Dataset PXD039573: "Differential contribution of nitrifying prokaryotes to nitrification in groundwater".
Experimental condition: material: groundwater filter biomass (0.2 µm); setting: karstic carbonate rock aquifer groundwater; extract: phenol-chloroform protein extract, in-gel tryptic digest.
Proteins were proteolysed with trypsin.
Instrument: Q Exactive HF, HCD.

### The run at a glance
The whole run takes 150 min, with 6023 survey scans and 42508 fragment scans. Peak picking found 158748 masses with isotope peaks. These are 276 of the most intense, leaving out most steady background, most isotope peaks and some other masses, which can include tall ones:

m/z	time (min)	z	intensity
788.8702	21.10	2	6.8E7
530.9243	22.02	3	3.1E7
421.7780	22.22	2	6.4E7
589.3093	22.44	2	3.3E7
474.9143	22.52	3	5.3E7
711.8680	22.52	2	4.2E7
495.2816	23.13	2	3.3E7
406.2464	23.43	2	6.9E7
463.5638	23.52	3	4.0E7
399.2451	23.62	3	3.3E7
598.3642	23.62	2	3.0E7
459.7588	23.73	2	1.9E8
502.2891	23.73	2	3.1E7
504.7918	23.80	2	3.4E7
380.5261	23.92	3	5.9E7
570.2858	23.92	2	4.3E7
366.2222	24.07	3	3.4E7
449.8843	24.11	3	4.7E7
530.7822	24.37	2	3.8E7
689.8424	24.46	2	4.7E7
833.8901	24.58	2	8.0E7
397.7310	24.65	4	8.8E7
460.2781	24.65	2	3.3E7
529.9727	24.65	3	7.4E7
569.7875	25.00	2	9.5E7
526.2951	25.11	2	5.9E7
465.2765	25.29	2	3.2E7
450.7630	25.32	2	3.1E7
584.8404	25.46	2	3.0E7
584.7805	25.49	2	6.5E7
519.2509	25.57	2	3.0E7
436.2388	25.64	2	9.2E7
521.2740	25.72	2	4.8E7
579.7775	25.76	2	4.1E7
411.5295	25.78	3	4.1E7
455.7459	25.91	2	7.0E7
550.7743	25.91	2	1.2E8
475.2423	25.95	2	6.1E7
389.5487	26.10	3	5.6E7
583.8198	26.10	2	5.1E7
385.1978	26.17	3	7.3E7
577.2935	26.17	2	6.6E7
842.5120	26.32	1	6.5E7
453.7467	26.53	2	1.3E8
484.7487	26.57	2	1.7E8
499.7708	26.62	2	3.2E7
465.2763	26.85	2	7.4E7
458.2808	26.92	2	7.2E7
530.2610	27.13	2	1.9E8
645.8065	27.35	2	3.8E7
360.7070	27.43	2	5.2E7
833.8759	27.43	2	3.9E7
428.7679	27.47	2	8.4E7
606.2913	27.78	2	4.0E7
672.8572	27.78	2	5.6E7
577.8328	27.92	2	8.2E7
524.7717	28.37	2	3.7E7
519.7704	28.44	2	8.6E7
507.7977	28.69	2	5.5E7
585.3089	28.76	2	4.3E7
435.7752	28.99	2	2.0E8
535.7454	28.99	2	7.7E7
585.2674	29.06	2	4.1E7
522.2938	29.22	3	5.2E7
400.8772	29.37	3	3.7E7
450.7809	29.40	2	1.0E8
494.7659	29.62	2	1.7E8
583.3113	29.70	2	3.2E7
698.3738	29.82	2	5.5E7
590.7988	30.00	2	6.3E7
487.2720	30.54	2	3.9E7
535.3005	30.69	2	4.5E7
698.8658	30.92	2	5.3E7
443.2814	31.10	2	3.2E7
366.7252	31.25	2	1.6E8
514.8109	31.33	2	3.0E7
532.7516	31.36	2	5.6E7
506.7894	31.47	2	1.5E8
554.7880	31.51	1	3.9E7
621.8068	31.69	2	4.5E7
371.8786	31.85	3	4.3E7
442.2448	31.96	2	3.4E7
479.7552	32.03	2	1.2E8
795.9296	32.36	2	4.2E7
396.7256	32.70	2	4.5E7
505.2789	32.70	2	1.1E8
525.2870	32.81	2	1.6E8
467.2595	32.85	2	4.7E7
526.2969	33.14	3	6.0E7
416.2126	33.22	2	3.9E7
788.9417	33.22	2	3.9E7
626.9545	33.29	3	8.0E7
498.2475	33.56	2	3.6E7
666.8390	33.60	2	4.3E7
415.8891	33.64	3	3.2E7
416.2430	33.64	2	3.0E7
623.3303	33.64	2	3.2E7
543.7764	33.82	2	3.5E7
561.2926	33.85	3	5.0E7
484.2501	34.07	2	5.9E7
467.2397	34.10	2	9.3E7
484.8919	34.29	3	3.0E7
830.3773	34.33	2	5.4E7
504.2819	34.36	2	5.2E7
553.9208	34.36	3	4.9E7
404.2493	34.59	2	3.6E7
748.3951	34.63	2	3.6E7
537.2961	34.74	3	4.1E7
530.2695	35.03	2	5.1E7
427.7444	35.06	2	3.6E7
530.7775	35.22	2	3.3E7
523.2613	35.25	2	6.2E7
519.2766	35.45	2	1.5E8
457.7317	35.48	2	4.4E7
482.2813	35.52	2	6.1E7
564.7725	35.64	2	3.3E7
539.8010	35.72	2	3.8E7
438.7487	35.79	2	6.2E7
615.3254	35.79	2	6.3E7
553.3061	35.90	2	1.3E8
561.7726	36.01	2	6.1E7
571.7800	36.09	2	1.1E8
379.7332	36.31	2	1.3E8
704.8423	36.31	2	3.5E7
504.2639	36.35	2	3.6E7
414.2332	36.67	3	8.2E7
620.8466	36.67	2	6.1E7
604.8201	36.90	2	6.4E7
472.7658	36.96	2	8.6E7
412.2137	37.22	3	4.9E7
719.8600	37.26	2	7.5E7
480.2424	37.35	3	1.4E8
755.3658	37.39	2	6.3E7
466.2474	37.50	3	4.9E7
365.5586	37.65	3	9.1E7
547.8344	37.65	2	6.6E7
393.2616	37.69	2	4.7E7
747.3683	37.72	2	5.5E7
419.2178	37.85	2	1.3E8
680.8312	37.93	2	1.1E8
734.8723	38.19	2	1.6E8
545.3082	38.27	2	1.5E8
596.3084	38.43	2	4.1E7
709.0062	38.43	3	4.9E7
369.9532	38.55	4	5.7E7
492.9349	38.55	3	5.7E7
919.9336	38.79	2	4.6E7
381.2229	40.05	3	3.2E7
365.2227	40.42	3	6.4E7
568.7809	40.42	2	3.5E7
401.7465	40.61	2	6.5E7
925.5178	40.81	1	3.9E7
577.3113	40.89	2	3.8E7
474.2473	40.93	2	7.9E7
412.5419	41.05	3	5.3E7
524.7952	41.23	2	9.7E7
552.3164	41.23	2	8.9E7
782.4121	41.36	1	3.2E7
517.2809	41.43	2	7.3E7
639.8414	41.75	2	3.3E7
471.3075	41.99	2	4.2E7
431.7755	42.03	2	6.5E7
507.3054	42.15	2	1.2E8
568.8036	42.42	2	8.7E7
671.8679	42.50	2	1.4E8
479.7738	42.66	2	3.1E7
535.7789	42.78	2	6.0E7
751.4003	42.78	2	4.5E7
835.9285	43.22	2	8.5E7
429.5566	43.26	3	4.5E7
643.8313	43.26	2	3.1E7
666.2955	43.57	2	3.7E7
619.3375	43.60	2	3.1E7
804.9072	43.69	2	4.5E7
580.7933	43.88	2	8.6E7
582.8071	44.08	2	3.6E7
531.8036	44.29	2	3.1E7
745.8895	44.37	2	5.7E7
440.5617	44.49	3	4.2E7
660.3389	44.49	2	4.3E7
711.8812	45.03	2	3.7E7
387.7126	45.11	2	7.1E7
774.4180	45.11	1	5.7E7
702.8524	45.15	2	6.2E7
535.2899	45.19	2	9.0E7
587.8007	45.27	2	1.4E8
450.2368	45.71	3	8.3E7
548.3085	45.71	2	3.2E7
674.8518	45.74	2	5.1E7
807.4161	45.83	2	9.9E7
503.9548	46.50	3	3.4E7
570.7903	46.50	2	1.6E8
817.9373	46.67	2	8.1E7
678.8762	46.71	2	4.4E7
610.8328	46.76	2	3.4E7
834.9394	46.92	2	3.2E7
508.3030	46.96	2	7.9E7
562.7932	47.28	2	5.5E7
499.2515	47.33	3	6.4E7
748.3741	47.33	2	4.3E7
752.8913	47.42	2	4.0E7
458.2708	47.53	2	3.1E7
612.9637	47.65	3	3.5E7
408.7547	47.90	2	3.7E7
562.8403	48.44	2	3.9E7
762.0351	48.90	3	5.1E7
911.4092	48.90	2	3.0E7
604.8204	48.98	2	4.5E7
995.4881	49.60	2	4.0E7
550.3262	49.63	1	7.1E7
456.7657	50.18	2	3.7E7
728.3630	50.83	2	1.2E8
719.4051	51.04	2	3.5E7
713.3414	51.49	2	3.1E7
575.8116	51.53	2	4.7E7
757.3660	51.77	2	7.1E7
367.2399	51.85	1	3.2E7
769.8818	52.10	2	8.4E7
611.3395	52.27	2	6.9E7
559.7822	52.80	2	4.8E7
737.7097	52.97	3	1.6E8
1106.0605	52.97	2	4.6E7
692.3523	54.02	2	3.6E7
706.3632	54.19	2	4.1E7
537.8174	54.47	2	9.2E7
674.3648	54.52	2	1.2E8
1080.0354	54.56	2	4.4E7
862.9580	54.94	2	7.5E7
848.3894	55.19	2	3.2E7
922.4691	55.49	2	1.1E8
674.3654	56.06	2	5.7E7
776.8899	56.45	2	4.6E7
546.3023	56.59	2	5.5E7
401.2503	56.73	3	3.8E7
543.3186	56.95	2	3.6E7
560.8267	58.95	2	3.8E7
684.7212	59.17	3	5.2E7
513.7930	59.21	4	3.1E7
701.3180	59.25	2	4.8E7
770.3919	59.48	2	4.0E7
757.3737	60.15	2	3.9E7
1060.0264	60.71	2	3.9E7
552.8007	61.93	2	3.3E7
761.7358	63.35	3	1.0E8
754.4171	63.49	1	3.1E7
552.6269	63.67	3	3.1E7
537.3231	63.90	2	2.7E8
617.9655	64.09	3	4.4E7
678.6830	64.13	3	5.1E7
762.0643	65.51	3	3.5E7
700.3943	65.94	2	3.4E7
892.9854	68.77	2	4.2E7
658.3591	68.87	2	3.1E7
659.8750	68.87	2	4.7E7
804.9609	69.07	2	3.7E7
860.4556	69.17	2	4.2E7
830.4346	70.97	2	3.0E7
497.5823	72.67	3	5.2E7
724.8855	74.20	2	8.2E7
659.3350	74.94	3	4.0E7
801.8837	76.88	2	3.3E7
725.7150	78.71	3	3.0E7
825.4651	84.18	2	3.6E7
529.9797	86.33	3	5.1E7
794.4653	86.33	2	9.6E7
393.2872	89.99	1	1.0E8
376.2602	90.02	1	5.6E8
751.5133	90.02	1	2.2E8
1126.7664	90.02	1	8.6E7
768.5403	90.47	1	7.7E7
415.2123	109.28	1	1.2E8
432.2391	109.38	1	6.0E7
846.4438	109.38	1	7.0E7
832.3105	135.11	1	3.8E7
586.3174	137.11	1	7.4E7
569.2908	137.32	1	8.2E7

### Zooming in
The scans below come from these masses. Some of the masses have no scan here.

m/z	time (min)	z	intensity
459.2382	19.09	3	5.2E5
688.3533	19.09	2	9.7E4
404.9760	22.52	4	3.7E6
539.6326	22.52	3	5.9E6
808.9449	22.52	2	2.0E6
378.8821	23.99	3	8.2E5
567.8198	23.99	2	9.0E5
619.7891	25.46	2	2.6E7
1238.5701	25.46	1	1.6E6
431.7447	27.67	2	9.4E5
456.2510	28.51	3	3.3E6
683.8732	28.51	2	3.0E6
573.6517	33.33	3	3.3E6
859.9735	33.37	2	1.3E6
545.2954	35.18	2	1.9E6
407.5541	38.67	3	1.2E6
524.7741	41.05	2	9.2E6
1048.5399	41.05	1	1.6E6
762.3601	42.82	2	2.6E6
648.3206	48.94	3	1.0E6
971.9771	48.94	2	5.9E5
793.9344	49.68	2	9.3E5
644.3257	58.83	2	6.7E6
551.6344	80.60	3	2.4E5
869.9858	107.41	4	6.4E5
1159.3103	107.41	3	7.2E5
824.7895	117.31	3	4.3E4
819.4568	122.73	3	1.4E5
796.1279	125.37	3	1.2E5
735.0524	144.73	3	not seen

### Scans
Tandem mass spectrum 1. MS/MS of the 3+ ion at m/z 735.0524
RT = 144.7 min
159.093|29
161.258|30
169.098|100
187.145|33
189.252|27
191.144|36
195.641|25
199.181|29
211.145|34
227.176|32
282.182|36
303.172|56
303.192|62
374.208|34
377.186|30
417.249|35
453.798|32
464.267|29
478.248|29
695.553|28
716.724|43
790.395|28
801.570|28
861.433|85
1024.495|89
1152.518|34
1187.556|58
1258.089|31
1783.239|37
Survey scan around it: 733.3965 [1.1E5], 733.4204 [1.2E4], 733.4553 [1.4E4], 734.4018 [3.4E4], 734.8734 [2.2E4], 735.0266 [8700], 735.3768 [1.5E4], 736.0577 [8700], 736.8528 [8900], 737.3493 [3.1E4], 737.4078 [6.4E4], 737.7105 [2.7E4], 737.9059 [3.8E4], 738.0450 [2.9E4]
What each peak is: nothing assigned
Peptide candidates: unknown

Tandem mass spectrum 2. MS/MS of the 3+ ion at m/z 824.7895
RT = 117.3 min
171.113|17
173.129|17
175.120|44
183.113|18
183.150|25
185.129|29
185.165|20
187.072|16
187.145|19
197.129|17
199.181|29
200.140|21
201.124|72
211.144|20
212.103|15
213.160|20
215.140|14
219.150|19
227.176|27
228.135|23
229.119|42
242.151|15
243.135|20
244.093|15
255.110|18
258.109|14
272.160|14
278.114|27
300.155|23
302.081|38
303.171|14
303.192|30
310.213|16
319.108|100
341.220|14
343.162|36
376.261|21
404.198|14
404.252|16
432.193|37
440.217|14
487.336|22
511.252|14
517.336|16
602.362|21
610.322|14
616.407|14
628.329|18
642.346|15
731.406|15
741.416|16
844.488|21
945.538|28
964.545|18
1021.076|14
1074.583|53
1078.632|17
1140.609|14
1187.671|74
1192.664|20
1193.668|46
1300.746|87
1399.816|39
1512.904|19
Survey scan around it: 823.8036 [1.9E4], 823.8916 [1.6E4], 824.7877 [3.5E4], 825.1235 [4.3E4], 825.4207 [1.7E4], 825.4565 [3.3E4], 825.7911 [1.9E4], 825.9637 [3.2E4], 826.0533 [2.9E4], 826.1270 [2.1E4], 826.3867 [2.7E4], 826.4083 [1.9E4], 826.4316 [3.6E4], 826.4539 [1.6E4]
What each peak is: 175.120: y1, 487.336: y4, 602.362: y5, 731.406: y6, 844.488: y7, 945.538: y8, 1074.583: y9, 1187.671: y10, 1300.746: y11, 1399.816: y12, 1512.904: y13, 964.545: y18²⁺, 1021.076: y19²⁺, 319.108: b3, 432.193: b4, 200.140: y3-NH3²⁺, 255.110: b3-CH4SO, 302.081: b3-NH3, 1140.609: b22-H2O²⁺, 404.198: a4, 171.113: int. IG, 185.129: int. AL, 185.165: int. LV-CO, 187.072: int. GE, 187.145: int. TL-CO, 197.129: int. TL-H2O, 199.181: int. II-CO, 213.160: int. LV, 215.140: int. TL, 227.176: int. II, 243.135: int. LE, 258.109: int. GEA, 272.160: int. SAL, 300.155: int. IGE
Peptide candidates:
  NGM(+15.99)IIGEASALVILETLEDALKR	99%

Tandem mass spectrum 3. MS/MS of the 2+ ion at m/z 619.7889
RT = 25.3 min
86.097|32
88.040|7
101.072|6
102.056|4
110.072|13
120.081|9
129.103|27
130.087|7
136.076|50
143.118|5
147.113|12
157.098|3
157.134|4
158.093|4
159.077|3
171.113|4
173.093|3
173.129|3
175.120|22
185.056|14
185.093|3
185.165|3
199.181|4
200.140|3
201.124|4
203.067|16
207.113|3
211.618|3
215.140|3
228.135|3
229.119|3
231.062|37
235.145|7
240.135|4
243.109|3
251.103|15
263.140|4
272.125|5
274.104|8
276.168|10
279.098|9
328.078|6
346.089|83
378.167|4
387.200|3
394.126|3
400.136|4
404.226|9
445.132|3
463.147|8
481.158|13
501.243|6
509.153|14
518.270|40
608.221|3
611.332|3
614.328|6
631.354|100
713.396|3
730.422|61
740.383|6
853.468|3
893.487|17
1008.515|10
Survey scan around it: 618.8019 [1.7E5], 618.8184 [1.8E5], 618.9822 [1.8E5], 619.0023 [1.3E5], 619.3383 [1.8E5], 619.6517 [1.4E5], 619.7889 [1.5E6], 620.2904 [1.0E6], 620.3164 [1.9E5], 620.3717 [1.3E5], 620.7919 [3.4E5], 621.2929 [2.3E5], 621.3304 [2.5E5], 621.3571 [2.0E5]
What each peak is: 175.120: y1, 276.168: y2, 404.226: y3, 518.270: y4, 631.354: y5, 730.422: y6, 893.487: y7, 1008.515: y8, 231.062: b2, 346.089: b3, 509.153: b4, 608.221: b5, 158.093: y1-NH3, 387.200: y3-NH3, 501.243: y4-NH3, 614.328: y5-NH3, 713.396: y6-NH3, 328.078: b3-H2O, 88.040: a1, 203.067: a2, 481.158: a4, 200.140: int. LN-CO, 228.135: int. LN, 235.145: int. YV-CO, 243.109: int. NQ, 251.103: int. DY-CO, 263.140: int. YV, 279.098: int. DY, 378.167: int. DYV, 394.126: int. DDY, 86.097: immonium L/I, 101.072: immonium Q, 136.076: immonium Y
Peptide candidates:
  DDDYVLNQTR	99%

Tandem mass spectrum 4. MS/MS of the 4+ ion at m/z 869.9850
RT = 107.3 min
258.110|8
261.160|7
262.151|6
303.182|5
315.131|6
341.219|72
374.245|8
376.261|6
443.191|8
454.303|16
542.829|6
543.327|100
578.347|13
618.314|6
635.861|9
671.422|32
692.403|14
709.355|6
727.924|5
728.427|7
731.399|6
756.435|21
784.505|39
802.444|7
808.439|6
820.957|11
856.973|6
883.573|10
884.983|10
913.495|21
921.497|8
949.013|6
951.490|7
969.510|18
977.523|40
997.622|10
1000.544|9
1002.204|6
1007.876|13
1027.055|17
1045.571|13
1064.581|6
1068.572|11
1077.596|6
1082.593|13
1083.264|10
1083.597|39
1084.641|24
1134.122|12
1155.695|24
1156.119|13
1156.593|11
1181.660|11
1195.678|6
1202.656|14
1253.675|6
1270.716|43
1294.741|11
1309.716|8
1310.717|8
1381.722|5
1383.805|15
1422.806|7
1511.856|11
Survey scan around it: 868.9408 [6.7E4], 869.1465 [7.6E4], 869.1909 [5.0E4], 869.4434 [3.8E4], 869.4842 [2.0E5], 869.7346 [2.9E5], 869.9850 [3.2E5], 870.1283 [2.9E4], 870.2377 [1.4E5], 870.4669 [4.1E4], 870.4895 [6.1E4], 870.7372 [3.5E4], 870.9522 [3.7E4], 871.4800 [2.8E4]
What each peak is: 262.151: y2, 543.327: y5, 671.422: y6, 784.505: y7, 883.573: y8, 997.622: y9, 1084.641: y10, 542.829: y10²⁺, 1155.695: y11, 578.347: y11²⁺, 1270.716: y12, 635.861: y12²⁺, 1383.805: y13, 692.403: y13²⁺, 727.924: y14²⁺, 1511.856: y15, 756.435: y15²⁺, 820.957: y16²⁺, 884.983: y18²⁺, 913.495: y19²⁺, 949.013: y20²⁺, 977.523: y21²⁺, 1027.055: y22²⁺, 1083.597: y23²⁺, 1134.122: y24²⁺, 1202.656: y25²⁺, 1007.876: y30³⁺, 1045.571: y31³⁺, 1083.264: y32³⁺, 341.219: b3, 454.303: b4, 1309.716: b11, 1422.806: b12, 258.110: int. GAE, 261.160: int. LF, 315.131: int. GGAE, 374.245: int. ILF, 728.427: y14²⁺ M+1, 1310.717: b11 M+1
Peptide candidates:
  NIILFIDELHTLVGAGGAEGAIDASNVLKPALSR selected as M+2	99%

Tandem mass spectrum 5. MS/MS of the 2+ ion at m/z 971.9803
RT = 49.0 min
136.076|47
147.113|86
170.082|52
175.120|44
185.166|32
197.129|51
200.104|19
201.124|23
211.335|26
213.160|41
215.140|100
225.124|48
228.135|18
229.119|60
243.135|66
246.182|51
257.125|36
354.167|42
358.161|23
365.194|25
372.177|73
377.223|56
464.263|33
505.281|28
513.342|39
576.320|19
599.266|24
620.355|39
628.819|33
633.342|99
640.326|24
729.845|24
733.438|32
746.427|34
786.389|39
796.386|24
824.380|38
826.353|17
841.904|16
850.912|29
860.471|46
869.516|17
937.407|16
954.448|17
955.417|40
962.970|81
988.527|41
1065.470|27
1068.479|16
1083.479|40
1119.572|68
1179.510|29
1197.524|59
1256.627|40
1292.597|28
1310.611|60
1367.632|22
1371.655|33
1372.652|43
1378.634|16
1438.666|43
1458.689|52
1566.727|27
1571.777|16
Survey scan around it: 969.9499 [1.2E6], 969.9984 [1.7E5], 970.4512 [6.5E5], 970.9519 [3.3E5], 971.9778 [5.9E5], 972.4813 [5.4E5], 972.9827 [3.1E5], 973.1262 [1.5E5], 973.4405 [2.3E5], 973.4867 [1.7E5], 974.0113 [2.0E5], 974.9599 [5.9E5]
What each peak is: 147.113: y1, 246.182: y2, 377.223: y3, 505.281: y4, 576.320: y5, 633.342: y6, 746.427: y7, 860.471: y8, 988.527: y9, 1119.572: y10, 1256.627: y11, 628.819: y11²⁺, 1371.655: y12, 1458.689: y13, 729.845: y13²⁺, 1571.777: y14, 786.389: y14²⁺, 850.912: y15²⁺, 243.135: b2, 372.177: b3, 824.380: b7, 955.417: b8, 1083.479: b9, 1197.524: b10, 599.266: b10²⁺, 1310.611: b11, 1367.632: b12, 1438.666: b13, 1566.727: b14, 841.904: y15-H2O²⁺, 225.124: b2-H2O, 354.167: b3-H2O, 937.407: b8-H2O, 1065.470: b9-H2O, 1179.510: b10-H2O, 1292.597: b11-H2O, 215.140: a2, 796.386: a7, 962.970: p-H2O²⁺, 200.104: int. AQ, 201.124: int. LS, 228.135: int. NI, 257.125: int. GAQ, 1372.652: y12 M+1
Peptide candidates:
  EIELSDHMQNIGAQMVK	99%

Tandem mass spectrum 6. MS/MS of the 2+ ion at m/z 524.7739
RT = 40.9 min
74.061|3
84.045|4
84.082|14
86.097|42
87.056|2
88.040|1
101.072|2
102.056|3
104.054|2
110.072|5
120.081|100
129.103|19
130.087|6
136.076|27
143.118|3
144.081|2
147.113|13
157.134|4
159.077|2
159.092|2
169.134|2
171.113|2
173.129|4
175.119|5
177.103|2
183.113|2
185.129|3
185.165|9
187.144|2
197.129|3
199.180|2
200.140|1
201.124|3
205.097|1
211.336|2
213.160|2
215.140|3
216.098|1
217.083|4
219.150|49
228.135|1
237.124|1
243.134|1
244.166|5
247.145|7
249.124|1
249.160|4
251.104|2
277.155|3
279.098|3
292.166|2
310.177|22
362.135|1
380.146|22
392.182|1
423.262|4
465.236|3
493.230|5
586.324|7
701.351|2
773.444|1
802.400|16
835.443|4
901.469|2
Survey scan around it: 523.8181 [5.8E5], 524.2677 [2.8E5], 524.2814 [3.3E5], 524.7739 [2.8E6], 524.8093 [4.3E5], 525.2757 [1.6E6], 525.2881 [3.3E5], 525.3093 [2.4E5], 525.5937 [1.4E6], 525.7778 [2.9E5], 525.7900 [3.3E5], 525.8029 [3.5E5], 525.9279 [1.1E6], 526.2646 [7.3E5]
What each peak is: 147.113: y1, 310.177: y2, 423.262: y3, 586.324: y4, 701.351: y5, 802.400: y6, 901.469: y7, 247.145: b2, 129.103: y1-H2O, 130.087: y1-NH3, 292.166: y2-H2O, 219.150: a2, 173.129: int. VT-CO, 183.113: int. VT-H2O, 201.124: int. VT, 217.083: int. TD, 249.160: int. YI-CO, 251.104: int. DY-CO, 277.155: int. YI, 279.098: int. DY, 362.135: int. TDY-H2O, 380.146: int. TDY, 392.182: int. DYI, 493.230: int. TDYI, 74.061: immonium T, 84.082: immonium K-NH3, 86.097: immonium L/I, 88.040: immonium D, 120.081: immonium F, 136.076: immonium Y
Peptide candidates:
  FVTDYIYK	98%

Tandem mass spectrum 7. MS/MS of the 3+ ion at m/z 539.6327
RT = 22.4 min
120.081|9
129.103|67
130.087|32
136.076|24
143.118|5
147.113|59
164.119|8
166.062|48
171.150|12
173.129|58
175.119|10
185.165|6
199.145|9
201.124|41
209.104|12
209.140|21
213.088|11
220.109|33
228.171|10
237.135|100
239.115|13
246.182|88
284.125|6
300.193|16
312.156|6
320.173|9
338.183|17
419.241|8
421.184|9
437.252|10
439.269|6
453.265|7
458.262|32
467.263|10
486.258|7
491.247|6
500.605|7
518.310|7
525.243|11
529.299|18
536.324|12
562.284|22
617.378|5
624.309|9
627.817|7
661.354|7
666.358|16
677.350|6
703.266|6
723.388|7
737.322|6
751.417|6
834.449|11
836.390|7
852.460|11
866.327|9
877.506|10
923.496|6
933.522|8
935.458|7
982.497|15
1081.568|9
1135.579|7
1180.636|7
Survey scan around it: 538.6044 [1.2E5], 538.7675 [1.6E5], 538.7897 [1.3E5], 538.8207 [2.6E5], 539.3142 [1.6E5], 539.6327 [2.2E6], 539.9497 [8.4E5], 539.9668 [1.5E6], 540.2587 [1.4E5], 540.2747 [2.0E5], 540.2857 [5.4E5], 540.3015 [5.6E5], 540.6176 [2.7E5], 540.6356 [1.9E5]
What each peak is: 147.113: y1, 246.182: y2, 458.262: y4, 529.299: y5, 666.358: y6, 982.497: y9, 1081.568: y10, 1180.636: y11, 237.135: b2, 338.183: b3, 437.252: b4, 536.324: b5, 129.103: y1-H2O, 130.087: y1-NH3, 228.171: y2-H2O, 320.173: b3-H2O, 419.241: b4-H2O, 518.310: b5-H2O, 617.378: b6-H2O, 933.522: b9-H2O, 467.263: b9-H2O²⁺, 677.350: b13-H2O²⁺, 209.140: a2, 171.150: int. VV-CO, 173.129: int. TV-CO, 199.145: int. VV, 201.124: int. TV, 209.104: int. HA, 213.088: int. PD, 239.115: int. HT, 284.125: int. APD, 300.193: int. TVV, 312.156: int. PDV, 421.184: int. HAPD
Peptide candidates:
  VHTVVVSTQHAPDVK	99%

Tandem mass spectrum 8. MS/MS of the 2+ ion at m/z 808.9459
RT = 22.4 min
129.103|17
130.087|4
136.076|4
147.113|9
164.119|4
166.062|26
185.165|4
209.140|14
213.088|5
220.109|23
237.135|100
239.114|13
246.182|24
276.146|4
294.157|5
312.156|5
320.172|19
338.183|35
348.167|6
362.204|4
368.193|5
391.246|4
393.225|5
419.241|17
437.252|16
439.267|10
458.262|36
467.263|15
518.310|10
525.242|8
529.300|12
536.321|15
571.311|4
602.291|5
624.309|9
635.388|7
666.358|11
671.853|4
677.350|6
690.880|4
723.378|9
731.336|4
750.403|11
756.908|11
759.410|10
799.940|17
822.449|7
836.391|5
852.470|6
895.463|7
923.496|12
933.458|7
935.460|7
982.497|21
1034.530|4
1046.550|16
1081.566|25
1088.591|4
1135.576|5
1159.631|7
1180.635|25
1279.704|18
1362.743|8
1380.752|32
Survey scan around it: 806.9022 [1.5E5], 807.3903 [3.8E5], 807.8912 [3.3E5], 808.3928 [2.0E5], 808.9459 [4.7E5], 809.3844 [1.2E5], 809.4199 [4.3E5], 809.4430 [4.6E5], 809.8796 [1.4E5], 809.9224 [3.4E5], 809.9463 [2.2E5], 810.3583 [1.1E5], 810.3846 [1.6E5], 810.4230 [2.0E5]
The same neutral mass as scan 7, in a different charge state and at about the same time. Recurring here: scan 7's y1, y2, y4, y5, y6, y9, y10 and y11.
What each peak is: 147.113: y1, 246.182: y2, 458.262: y4, 529.300: y5, 666.358: y6, 895.463: y8, 982.497: y9, 1081.566: y10, 1180.635: y11, 1279.704: y12, 1380.752: y13, 690.880: y13²⁺, 759.410: y14²⁺, 237.135: b2, 338.183: b3, 437.252: b4, 536.321: b5, 635.388: b6, 1088.591: b10, 1159.631: b11, 129.103: y1-H2O, 130.087: y1-NH3, 1362.743: y13-H2O, 750.403: y14-H2O²⁺, 320.172: b3-H2O, 419.241: b4-H2O, 518.310: b5-H2O, 467.263: b9-H2O²⁺, 571.311: b11-H2O²⁺, 677.350: b13-H2O²⁺, 209.140: a2, 799.940: p-H2O²⁺, 213.088: int. PD, 239.114: int. HT, 312.156: int. PDV
Peptide candidates:
  VHTVVVSTQHAPDVK	99%

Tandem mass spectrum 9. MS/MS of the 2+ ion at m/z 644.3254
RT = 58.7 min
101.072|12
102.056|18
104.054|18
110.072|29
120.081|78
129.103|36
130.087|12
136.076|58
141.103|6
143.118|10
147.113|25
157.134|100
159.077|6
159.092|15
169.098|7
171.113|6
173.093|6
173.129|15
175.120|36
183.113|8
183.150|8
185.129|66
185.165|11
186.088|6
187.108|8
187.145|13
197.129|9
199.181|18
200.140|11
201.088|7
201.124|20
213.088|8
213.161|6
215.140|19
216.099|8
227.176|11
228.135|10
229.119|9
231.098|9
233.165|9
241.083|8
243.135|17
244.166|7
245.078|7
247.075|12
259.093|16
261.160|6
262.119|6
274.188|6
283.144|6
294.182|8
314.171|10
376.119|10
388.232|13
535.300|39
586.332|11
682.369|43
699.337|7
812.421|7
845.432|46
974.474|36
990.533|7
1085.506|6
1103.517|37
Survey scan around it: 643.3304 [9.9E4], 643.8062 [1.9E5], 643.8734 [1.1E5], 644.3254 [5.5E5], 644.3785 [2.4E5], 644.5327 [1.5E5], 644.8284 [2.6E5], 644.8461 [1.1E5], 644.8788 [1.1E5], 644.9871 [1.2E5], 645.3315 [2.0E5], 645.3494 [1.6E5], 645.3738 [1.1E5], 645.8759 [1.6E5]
What each peak is: 175.120: y1, 274.188: y2, 388.232: y3, 535.300: y4, 682.369: y5, 845.432: y6, 974.474: y7, 1103.517: y8, 185.129: b2, 314.171: b3, 1085.506: y8-H2O, 157.134: a2, 215.140: int. LE-CO, 231.098: int. EE-CO, 241.083: int. EE-H2O, 243.135: int. LE, 259.093: int. EE, 262.119: int. FN, 102.056: immonium E, 120.081: immonium F, 136.076: immonium Y
Peptide candidates:
  ALEEYFFNVR	85%
  AIEEFYFNVR	15%

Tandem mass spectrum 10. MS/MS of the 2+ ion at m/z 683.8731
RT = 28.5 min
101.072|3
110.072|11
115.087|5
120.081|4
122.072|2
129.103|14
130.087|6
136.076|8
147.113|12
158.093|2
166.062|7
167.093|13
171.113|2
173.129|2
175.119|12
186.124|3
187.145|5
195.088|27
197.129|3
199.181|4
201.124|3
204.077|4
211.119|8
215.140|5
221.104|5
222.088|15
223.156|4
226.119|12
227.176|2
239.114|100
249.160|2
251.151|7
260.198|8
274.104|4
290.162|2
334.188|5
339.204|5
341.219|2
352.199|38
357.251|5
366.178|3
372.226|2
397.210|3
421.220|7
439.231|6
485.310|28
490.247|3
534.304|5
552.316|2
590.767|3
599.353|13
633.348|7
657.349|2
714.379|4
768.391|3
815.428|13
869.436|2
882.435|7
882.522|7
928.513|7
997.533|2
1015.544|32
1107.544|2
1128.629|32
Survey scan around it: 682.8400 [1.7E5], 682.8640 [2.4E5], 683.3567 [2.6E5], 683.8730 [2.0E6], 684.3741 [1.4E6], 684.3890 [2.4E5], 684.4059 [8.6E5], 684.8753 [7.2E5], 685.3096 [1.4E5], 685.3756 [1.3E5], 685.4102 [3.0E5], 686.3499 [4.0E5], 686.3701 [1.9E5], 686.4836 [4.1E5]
What each peak is: 147.113: y1, 260.198: y2, 485.310: y4, 599.353: y5, 714.379: y6, 815.428: y7, 928.513: y8, 1015.544: y9, 1128.629: y10, 633.348: y11²⁺, 239.114: b2, 352.199: b3, 439.231: b4, 552.316: b5, 768.391: b7, 882.435: b8, 490.247: b9²⁺, 1107.544: b10, 129.103: y1-H2O, 130.087: y1-NH3, 997.533: y9-H2O, 221.104: b2-H2O, 334.188: b3-H2O, 421.220: b4-H2O, 534.304: b5-H2O, 211.119: a2, 173.129: int. LS-CO, 187.145: int. IT-CO, 197.129: int. IT-H2O, 201.124: int. LS, 215.140: int. IT, 223.156: int. HL-CO, 226.119: int. PQ, 251.151: int. HL, 339.204: int. PQL, 101.072: immonium Q, 110.072: immonium H
Peptide candidates:
  THLSITDNPQLK	99%

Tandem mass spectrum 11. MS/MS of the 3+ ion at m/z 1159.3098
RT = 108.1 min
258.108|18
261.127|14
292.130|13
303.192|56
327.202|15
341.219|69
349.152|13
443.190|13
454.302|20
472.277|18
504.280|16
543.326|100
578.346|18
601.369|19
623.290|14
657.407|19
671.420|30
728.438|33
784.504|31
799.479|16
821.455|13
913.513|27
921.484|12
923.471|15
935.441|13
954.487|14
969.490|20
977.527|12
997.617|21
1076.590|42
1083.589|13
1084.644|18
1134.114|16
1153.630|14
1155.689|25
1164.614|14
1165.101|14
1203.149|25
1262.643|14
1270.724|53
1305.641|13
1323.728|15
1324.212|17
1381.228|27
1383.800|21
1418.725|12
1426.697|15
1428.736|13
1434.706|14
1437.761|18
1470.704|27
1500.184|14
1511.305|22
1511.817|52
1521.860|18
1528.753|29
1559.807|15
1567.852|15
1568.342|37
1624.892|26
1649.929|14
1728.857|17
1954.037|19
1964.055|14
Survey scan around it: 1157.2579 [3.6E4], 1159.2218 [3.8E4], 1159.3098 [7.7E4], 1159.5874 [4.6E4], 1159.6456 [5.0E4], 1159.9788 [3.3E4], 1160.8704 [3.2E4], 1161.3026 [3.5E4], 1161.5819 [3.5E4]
What each peak is: 543.326: y5, 671.420: y6, 784.504: y7, 997.617: y9, 1084.644: y10, 1155.689: y11, 578.346: y11²⁺, 1270.724: y12, 1383.800: y13, 1954.037: y21, 977.527: y21²⁺, 1083.589: y23²⁺, 1134.114: y24²⁺, 1323.728: y27²⁺, 1381.228: y28²⁺, 1437.761: y29²⁺, 1511.305: y30²⁺, 1567.852: y31²⁺, 341.219: b3, 454.302: b4, 601.369: b5, 1521.860: b13, 1649.929: b15, 1964.055: b19, 327.202: y6-H2O²⁺, 258.108: int. GAE, 1511.817: y30²⁺ M+1, 1568.342: y31²⁺ M+1
Peptide candidates:
  NIILFIDELHTLVGAGGAEGAIDASNVLKPALSR selected as M+1	99%

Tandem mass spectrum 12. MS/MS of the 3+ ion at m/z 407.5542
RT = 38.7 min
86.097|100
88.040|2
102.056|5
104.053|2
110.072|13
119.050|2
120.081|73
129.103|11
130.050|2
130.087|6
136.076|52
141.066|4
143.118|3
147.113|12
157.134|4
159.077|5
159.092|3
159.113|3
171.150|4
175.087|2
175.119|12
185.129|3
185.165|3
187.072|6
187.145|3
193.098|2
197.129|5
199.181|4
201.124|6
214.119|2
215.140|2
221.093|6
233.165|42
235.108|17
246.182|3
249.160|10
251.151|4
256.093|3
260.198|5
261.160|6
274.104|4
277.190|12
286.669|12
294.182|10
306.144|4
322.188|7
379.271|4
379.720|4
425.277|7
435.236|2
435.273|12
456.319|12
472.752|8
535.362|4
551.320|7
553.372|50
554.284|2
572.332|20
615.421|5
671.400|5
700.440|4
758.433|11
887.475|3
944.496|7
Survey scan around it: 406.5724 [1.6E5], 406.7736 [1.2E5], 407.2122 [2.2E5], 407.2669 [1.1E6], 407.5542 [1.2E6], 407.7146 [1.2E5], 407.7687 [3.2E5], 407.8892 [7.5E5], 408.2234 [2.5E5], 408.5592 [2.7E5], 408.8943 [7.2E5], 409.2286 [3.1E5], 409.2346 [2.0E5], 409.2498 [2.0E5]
What each peak is: 175.119: y1, 322.188: y2, 435.273: y3, 572.332: y4, 286.669: y4²⁺, 671.400: y5, 758.433: y6, 379.720: y6²⁺, 887.475: y7, 944.496: y8, 472.752: y8²⁺, 554.284: y9²⁺, 435.236: y7-H2O²⁺, 249.160: a2, 159.077: int. GE-CO, 187.072: int. GE, 193.098: int. YG-CO, 221.093: int. YG, 233.165: int. LF-CO, 251.151: int. HL, 256.093: int. GES-H2O, 261.160: int. LF, 274.104: int. GES, 86.097: immonium L/I, 102.056: immonium E, 110.072: immonium H, 120.081: immonium F, 136.076: immonium Y
Peptide candidates:
  IYGESVHLFR	50%
  IYGESVHIFR	50%

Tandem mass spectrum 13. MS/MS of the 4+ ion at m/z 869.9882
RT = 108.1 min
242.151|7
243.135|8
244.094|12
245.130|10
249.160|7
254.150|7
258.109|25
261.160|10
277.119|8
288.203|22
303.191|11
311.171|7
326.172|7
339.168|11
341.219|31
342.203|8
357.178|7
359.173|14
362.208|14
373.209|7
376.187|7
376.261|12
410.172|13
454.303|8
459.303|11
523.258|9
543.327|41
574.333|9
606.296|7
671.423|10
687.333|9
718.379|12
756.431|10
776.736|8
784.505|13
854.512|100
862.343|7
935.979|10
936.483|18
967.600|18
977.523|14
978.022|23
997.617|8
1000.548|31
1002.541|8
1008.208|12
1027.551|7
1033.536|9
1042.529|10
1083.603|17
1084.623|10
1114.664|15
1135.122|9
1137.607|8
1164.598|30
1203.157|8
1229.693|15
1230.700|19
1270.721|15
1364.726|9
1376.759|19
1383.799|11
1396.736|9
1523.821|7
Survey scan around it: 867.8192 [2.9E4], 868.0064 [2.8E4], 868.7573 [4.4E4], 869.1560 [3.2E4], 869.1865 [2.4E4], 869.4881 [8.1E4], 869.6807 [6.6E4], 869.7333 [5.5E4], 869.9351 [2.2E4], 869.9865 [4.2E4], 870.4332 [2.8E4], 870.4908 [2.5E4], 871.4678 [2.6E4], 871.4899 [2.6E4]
What each peak is: 543.327: y5, 671.423: y6, 784.505: y7, 997.617: y9, 1270.721: y12, 1383.799: y13, 756.431: y15²⁺, 977.523: y21²⁺, 1083.603: y23²⁺, 341.219: b3, 454.303: b4, 242.151: int. GAI, 258.109: int. GAE, 357.178: int. GAID, 376.187: int. FID, 978.022: y21²⁺ M+1
Peptide candidates:
  NIILFIDELHTLVGAGGAEGAIDASNVLKPALSR selected as M+2	90%

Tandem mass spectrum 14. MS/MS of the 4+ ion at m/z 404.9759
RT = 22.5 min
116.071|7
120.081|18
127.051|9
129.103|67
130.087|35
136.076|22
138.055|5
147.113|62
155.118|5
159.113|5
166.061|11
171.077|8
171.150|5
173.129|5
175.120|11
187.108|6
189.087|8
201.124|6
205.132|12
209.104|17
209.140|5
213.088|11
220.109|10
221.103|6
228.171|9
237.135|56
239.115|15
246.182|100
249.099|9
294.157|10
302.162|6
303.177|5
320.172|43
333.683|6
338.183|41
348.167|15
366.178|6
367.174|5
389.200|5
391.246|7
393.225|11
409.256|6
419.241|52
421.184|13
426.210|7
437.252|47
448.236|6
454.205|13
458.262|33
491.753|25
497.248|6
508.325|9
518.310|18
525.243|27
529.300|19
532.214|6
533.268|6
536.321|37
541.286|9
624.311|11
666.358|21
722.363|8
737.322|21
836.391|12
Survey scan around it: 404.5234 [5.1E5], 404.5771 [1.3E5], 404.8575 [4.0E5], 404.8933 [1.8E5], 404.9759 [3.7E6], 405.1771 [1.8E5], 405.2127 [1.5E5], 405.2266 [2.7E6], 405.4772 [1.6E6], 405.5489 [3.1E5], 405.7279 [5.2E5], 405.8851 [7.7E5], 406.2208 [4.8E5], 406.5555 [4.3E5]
The same neutral mass as scan 7, at another charge and at about the same time. The peaks in common include that scan's b3, b4, b5, y1, y2, y4, y5 and y6.
What each peak is: 147.113: y1, 246.182: y2, 458.262: y4, 529.300: y5, 666.358: y6, 333.683: y6²⁺, 448.236: y8²⁺, 491.753: y9²⁺, 541.286: y10²⁺, 237.135: b2, 338.183: b3, 437.252: b4, 536.321: b5, 129.103: y1-H2O, 130.087: y1-NH3, 228.171: y2-H2O, 389.200: y7-NH3²⁺, 320.172: b3-H2O, 419.241: b4-H2O, 518.310: b5-H2O, 209.140: a2, 409.256: a4, 508.325: a5, 159.113: int. VS-CO, 171.077: int. ST-H2O, 173.129: int. TV-CO, 187.108: int. VS, 189.087: int. ST, 201.124: int. TV, 209.104: int. HA, 213.088: int. PD, 221.103: int. HT-H2O, 239.115: int. HT, 367.174: int. TQH, 421.184: int. HAPD, 454.205: int. STQH
Peptide candidates:
  VHTVVVSTQHAPDVK	99%

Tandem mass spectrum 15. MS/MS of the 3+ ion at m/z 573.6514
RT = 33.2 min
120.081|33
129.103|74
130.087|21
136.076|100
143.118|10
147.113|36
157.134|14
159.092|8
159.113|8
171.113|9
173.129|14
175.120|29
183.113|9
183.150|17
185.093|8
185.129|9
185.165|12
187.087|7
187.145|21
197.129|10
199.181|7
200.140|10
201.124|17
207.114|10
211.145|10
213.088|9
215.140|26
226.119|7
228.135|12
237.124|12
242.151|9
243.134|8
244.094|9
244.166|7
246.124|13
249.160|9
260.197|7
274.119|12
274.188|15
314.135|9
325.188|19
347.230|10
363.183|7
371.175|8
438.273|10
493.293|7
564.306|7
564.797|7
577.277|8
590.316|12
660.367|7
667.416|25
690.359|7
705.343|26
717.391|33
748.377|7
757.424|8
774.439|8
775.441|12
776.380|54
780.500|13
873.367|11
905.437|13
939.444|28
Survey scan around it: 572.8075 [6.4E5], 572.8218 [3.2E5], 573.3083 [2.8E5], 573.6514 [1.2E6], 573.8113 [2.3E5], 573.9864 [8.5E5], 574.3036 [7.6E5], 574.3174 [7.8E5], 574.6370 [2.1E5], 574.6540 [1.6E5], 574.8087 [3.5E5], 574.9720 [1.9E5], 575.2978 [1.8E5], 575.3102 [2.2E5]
What each peak is: 147.113: y1, 347.230: y3, 590.316: y5, 705.343: y6, 776.380: y7, 939.444: y8, 215.140: b2, 667.416: b6, 780.500: b7, 129.103: y1-H2O, 130.087: y1-NH3, 197.129: b2-H2O, 187.145: a2, 136.076: immonium Y
Peptide candidates:
  LTK(+14.02)PVNIYADQDTVK	85%

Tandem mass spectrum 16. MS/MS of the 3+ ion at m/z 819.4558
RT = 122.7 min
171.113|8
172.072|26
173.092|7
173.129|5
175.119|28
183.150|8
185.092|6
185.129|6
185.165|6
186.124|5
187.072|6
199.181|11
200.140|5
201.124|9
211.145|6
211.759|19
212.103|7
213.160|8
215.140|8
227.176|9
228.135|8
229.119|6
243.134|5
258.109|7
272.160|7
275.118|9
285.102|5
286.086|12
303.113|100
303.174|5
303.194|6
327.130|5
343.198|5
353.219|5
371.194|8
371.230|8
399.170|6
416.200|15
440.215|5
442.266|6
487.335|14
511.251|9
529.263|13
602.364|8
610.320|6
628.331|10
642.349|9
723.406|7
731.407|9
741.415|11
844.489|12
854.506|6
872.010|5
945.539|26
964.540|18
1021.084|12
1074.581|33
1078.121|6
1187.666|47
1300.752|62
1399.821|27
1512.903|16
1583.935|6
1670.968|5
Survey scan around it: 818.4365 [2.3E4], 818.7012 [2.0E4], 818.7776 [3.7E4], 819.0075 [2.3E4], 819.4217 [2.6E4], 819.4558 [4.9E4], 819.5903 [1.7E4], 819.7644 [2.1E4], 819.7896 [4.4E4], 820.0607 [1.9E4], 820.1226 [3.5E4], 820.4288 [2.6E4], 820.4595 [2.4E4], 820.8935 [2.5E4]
Relative to scan 2, the neutral mass is about 16.00 Da lighter. Recurring here: scan 2's y8, y9, y10, y11, y12, y13, y18²⁺ and y19²⁺. Moved by the same mass: scan 2's b3 to 303.113, b4 to 416.200.
What each peak is: 175.119: y1, 487.335: y4, 602.364: y5, 731.407: y6, 844.489: y7, 945.539: y8, 1074.581: y9, 1187.666: y10, 1300.752: y11, 1399.821: y12, 1512.903: y13, 1583.935: y14, 1670.968: y15, 964.540: y18²⁺, 1021.084: y19²⁺, 172.072: b2, 303.113: b3, 416.200: b4, 200.140: y3-NH3²⁺, 285.102: b3-H2O, 286.086: b3-NH3, 399.170: b4-NH3, 275.118: a3, 171.113: int. IG, 185.129: int. AL, 185.165: int. LV-CO, 187.072: int. GE, 199.181: int. II-CO, 213.160: int. LV, 215.140: int. TL, 227.176: int. II, 243.134: int. LE, 258.109: int. GEA, 272.160: int. SAL, 343.198: int. ASAL, 371.194: int. IGEA, 371.230: int. SALV
Peptide candidates:
  NGMIIGEASALVILETLEDALKR	99%

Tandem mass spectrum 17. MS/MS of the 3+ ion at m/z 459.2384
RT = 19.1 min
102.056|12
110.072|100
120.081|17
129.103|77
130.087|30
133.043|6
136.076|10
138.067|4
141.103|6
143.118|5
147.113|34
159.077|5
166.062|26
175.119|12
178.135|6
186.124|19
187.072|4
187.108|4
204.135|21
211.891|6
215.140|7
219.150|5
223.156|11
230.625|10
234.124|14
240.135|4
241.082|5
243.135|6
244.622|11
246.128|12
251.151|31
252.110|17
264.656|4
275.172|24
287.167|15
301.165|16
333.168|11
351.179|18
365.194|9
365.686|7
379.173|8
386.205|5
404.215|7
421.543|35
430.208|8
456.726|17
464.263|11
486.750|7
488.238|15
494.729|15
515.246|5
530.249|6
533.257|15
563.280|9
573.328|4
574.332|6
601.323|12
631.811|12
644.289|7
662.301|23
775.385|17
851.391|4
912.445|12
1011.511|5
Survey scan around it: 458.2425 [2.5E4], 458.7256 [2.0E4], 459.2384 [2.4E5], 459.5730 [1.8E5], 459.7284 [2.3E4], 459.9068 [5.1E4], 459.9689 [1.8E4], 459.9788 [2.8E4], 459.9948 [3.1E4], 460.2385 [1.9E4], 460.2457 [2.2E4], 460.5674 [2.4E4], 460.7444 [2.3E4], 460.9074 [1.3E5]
What each peak is: 147.113: y1, 204.135: y2, 275.172: y3, 404.215: y4, 533.257: y5, 662.301: y6, 775.385: y7, 912.445: y8, 456.726: y8²⁺, 1011.511: y9, 563.280: y10²⁺, 631.811: y11²⁺, 421.543: y11³⁺, 251.151: b2, 365.194: b3, 464.263: b4, 601.323: b5, 301.165: b5²⁺, 486.750: b8²⁺, 129.103: y1-H2O, 130.087: y1-NH3, 186.124: y2-H2O, 187.108: y2-NH3, 386.205: y4-H2O, 515.246: y5-H2O, 644.289: y6-H2O, 223.156: a2, 573.328: a5, 215.140: int. LE-CO, 243.135: int. LE, 252.110: int. HN, 351.179: int. HNV, 488.238: int. HNVH, 102.056: immonium E, 110.072: immonium H
Peptide candidates:
  IHNVHLEEEAGK	99%

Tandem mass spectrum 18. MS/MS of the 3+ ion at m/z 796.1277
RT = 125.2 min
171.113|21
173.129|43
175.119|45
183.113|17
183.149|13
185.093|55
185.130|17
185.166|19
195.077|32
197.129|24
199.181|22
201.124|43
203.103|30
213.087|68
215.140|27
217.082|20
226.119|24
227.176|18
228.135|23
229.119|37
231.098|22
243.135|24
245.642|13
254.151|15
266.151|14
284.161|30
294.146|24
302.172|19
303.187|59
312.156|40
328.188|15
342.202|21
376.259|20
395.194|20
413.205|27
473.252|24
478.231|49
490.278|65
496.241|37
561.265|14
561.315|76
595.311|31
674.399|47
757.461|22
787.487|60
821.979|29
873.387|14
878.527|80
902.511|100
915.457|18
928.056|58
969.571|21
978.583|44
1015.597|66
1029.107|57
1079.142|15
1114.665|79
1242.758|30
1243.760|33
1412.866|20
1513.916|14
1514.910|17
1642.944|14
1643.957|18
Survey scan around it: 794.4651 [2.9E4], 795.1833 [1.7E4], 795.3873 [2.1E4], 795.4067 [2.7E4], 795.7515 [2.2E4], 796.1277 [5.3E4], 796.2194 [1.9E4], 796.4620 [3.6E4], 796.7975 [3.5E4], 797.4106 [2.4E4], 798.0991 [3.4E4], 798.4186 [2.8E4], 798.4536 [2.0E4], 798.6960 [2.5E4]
What each peak is: 175.119: y1, 490.278: y4, 245.642: y4²⁺, 561.315: y5, 674.399: y6, 787.487: y7, 902.511: y8, 1015.597: y9, 1114.665: y10, 1242.758: y11, 1412.866: y13, 1513.916: y14, 757.461: y14²⁺, 1642.944: y15, 821.979: y15²⁺, 878.527: y16²⁺, 928.056: y17²⁺, 978.583: y18²⁺, 1029.107: y19²⁺, 231.098: b2, 473.252: y4-NH3, 969.571: y18-H2O²⁺, 213.087: b2-H2O, 312.156: b3-H2O, 413.205: b4-H2O, 203.103: a2, 302.172: a3, 171.113: int. GL, 173.129: int. TV-CO, 183.113: int. TV-H2O, 185.130: int. LA, 199.181: int. LL-CO, 201.124: int. TV, 215.140: int. LE-CO, 227.176: int. LL, 229.119: int. ID, 243.135: int. LE, 328.188: int. VID, 342.202: int. VLE, 1243.760: y11 M+1, 1514.910: y14 M+1, 1643.957: y15 M+1
Peptide candidates:
  ETVTTVLETGLKVIDLLAPFAR	99%

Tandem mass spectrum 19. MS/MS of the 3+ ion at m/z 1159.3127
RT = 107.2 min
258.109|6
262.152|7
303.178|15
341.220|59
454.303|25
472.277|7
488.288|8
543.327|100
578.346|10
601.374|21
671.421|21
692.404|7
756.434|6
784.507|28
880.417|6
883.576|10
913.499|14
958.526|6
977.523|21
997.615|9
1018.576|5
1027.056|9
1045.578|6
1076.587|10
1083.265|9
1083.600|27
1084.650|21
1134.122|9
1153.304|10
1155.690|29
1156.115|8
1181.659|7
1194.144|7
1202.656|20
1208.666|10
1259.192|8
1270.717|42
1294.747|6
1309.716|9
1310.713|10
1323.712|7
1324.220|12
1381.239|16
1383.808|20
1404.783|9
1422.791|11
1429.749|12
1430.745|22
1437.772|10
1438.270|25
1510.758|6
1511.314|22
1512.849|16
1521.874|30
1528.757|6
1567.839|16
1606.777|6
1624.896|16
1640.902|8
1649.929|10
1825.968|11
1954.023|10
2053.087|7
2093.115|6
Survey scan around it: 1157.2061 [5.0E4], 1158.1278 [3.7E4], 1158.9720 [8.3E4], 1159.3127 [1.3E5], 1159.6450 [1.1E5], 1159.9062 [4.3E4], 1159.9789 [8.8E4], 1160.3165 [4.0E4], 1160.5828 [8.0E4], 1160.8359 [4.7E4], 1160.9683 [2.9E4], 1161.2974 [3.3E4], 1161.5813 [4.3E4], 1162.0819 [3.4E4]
What each peak is: 262.152: y2, 543.327: y5, 671.421: y6, 784.507: y7, 883.576: y8, 997.615: y9, 1084.650: y10, 1155.690: y11, 578.346: y11²⁺, 1270.717: y12, 1383.808: y13, 692.404: y13²⁺, 756.434: y15²⁺, 1640.902: y16, 1825.968: y19, 913.499: y19²⁺, 1954.023: y21, 977.523: y21²⁺, 2053.087: y22, 1027.056: y22²⁺, 1083.600: y23²⁺, 1134.122: y24²⁺, 1202.656: y25²⁺, 1259.192: y26²⁺, 1323.712: y27²⁺, 1381.239: y28²⁺, 1437.772: y29²⁺, 1511.314: y30²⁺, 1567.839: y31²⁺, 1083.265: y32³⁺, 341.220: b3, 454.303: b4, 601.374: b5, 958.526: b8, 1208.666: b10, 1309.716: b11, 1422.791: b12, 1521.874: b13, 1649.929: b15, 1194.144: y25-NH3²⁺, 1404.783: b12-H2O, 1153.304: p-NH3³⁺, 258.109: int. GAE, 1310.713: b11 M+1, 1324.220: y27²⁺ M+1, 1438.270: y29²⁺ M+1
Peptide candidates:
  NIILFIDELHTLVGAGGAEGAIDASNVLKPALSR selected as M+1	99%

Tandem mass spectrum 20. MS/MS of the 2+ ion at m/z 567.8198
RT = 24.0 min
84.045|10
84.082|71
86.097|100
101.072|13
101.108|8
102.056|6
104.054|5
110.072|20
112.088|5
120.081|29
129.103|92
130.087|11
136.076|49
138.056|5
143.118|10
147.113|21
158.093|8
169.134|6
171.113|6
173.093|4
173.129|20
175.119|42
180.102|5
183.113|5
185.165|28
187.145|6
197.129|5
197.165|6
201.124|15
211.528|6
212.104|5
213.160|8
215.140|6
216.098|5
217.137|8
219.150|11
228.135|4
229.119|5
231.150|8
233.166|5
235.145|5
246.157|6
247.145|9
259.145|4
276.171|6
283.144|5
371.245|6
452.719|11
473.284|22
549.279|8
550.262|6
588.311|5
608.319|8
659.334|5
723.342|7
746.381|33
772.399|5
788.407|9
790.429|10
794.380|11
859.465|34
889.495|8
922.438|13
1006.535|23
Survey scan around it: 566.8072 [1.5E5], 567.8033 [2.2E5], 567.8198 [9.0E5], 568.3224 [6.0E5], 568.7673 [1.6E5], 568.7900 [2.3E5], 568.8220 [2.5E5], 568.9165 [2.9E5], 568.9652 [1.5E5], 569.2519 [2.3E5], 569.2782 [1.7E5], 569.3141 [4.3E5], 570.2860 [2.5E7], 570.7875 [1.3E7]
What each peak is: 175.119: y1, 246.157: y2, 473.284: y5, 588.311: y6, 746.381: y8, 859.465: y9, 1006.535: y10, 276.171: b2, 158.093: y1-NH3, 259.145: b2-NH3, 371.245: b3-H2O, 101.108: a1, 228.135: int. GGL, 84.082: immonium K-NH3, 86.097: immonium L/I, 112.088: immonium R-NH3, 120.081: immonium F
Peptide candidates:
  KFISADGGLAR	98%

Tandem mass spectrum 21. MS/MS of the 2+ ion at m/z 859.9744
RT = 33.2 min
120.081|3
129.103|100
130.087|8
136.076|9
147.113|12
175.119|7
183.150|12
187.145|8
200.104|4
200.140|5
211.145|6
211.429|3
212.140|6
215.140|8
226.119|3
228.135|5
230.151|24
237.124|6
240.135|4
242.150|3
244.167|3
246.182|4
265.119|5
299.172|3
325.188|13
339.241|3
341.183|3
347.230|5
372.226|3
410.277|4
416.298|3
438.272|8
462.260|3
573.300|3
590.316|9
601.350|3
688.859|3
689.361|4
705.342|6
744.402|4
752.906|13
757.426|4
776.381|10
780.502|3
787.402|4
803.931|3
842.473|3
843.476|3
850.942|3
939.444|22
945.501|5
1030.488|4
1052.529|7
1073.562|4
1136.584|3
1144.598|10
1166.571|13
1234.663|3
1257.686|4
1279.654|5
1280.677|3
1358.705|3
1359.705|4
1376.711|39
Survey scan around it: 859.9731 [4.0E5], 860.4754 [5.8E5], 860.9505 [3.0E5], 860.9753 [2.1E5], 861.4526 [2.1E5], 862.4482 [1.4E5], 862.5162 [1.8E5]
The same neutral mass and time as scan 15, whose b2, b7, y3, y5, y6, y7 and y8 are here too. So this is probably the same peptide, though this scan can't settle it alone.
What each peak is: nothing assigned
Peptide candidates: no reliable match

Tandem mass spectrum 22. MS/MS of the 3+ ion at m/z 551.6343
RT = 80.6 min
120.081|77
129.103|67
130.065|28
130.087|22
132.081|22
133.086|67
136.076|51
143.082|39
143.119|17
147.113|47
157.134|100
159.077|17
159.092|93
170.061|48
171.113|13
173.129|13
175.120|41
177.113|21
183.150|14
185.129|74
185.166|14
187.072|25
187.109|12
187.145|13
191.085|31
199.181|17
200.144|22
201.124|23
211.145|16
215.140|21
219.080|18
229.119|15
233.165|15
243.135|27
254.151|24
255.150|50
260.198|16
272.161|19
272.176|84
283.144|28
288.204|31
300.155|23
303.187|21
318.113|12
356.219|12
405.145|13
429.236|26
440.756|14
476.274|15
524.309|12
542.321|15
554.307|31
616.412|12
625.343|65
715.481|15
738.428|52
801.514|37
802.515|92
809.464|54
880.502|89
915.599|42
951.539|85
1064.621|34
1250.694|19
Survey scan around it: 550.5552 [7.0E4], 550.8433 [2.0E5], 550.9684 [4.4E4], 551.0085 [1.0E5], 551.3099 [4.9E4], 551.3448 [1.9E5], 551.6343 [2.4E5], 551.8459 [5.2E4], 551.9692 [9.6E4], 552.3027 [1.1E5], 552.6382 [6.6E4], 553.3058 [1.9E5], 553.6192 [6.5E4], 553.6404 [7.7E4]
What each peak is: 175.120: y1, 288.204: y2, 554.307: y4, 625.343: y5, 738.428: y6, 809.464: y7, 880.502: y8, 440.756: y8²⁺, 951.539: y9, 476.274: y9²⁺, 1064.621: y10, 1250.694: y12, 185.129: b2, 272.161: b3, 254.151: b3-H2O, 157.134: a2, 300.155: int. GEL, 318.113: int. MGE, 405.145: int. SMGE
Peptide candidates:
  LASMGELAAAIAHEIR	99%

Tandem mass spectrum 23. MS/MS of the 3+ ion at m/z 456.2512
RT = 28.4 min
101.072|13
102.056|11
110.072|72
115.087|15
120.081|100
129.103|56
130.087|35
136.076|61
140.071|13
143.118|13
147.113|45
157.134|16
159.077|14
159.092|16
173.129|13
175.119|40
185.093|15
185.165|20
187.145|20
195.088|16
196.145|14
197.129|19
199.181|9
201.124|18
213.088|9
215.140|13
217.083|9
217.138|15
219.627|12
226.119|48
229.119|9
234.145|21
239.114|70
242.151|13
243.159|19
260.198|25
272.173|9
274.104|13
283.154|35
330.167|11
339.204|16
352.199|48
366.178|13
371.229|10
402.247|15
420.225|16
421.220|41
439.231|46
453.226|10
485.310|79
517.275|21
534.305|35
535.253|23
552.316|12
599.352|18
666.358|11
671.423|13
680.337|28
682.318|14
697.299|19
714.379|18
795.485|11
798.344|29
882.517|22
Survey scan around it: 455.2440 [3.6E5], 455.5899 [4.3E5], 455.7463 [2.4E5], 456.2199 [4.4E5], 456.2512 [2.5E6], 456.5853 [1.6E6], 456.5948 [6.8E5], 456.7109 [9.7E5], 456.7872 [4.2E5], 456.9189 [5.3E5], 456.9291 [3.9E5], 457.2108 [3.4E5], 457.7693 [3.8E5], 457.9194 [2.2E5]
Same neutral mass as scan 10, in a different charge state and at about the same time. The peaks in common include scan 10's b3, b4, b5, y1, y2, y4, y5 and y6.
What each peak is: 147.113: y1, 260.198: y2, 485.310: y4, 243.159: y4²⁺, 599.352: y5, 714.379: y6, 239.114: b2, 352.199: b3, 439.231: b4, 552.316: b5, 129.103: y1-H2O, 130.087: y1-NH3, 371.229: y3-NH3, 421.220: b4-H2O, 534.305: b5-H2O, 330.167: int. ITD, 339.204: int. PQL, 101.072: immonium Q, 110.072: immonium H
Peptide candidates:
  THLSITDNPQLK	99%

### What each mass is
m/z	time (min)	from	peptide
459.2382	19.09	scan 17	IHNVHLEEEAGK
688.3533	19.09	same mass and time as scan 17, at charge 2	IHNVHLEEEAGK
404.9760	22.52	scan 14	VHTVVVSTQHAPDVK
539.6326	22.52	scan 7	VHTVVVSTQHAPDVK
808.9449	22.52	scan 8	VHTVVVSTQHAPDVK
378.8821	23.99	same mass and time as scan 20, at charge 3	KFISADGGLAR
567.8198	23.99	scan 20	KFISADGGLAR
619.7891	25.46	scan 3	DDDYVLNQTR
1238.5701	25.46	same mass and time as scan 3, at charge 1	DDDYVLNQTR
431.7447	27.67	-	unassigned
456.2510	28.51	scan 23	THLSITDNPQLK
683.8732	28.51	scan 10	THLSITDNPQLK
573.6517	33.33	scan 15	LTK(+14.02)PVNIYADQDTVK
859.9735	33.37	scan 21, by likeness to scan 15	LTK(+14.02)PVNIYADQDTVK
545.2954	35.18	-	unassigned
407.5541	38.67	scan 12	IYGESVHLFR (I or L uncertain)
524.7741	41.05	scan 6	FVTDYIYK
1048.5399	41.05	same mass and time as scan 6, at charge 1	FVTDYIYK
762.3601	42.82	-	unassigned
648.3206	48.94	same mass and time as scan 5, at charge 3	EIELSDHMQNIGAQMVK
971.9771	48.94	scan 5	EIELSDHMQNIGAQMVK
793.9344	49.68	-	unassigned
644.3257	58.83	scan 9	ALEEYFFNVR
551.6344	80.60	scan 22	LASMGELAAAIAHEIR
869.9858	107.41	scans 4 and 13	NIILFIDELHTLVGAGGAEGAIDASNVLKPALSR selected as M+2
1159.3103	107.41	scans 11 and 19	NIILFIDELHTLVGAGGAEGAIDASNVLKPALSR selected as M+1
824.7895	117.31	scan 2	NGM(+15.99)IIGEASALVILETLEDALKR
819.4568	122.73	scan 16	NGMIIGEASALVILETLEDALKR
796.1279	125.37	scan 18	ETVTTVLETGLKVIDLLAPFAR
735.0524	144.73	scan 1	unassigned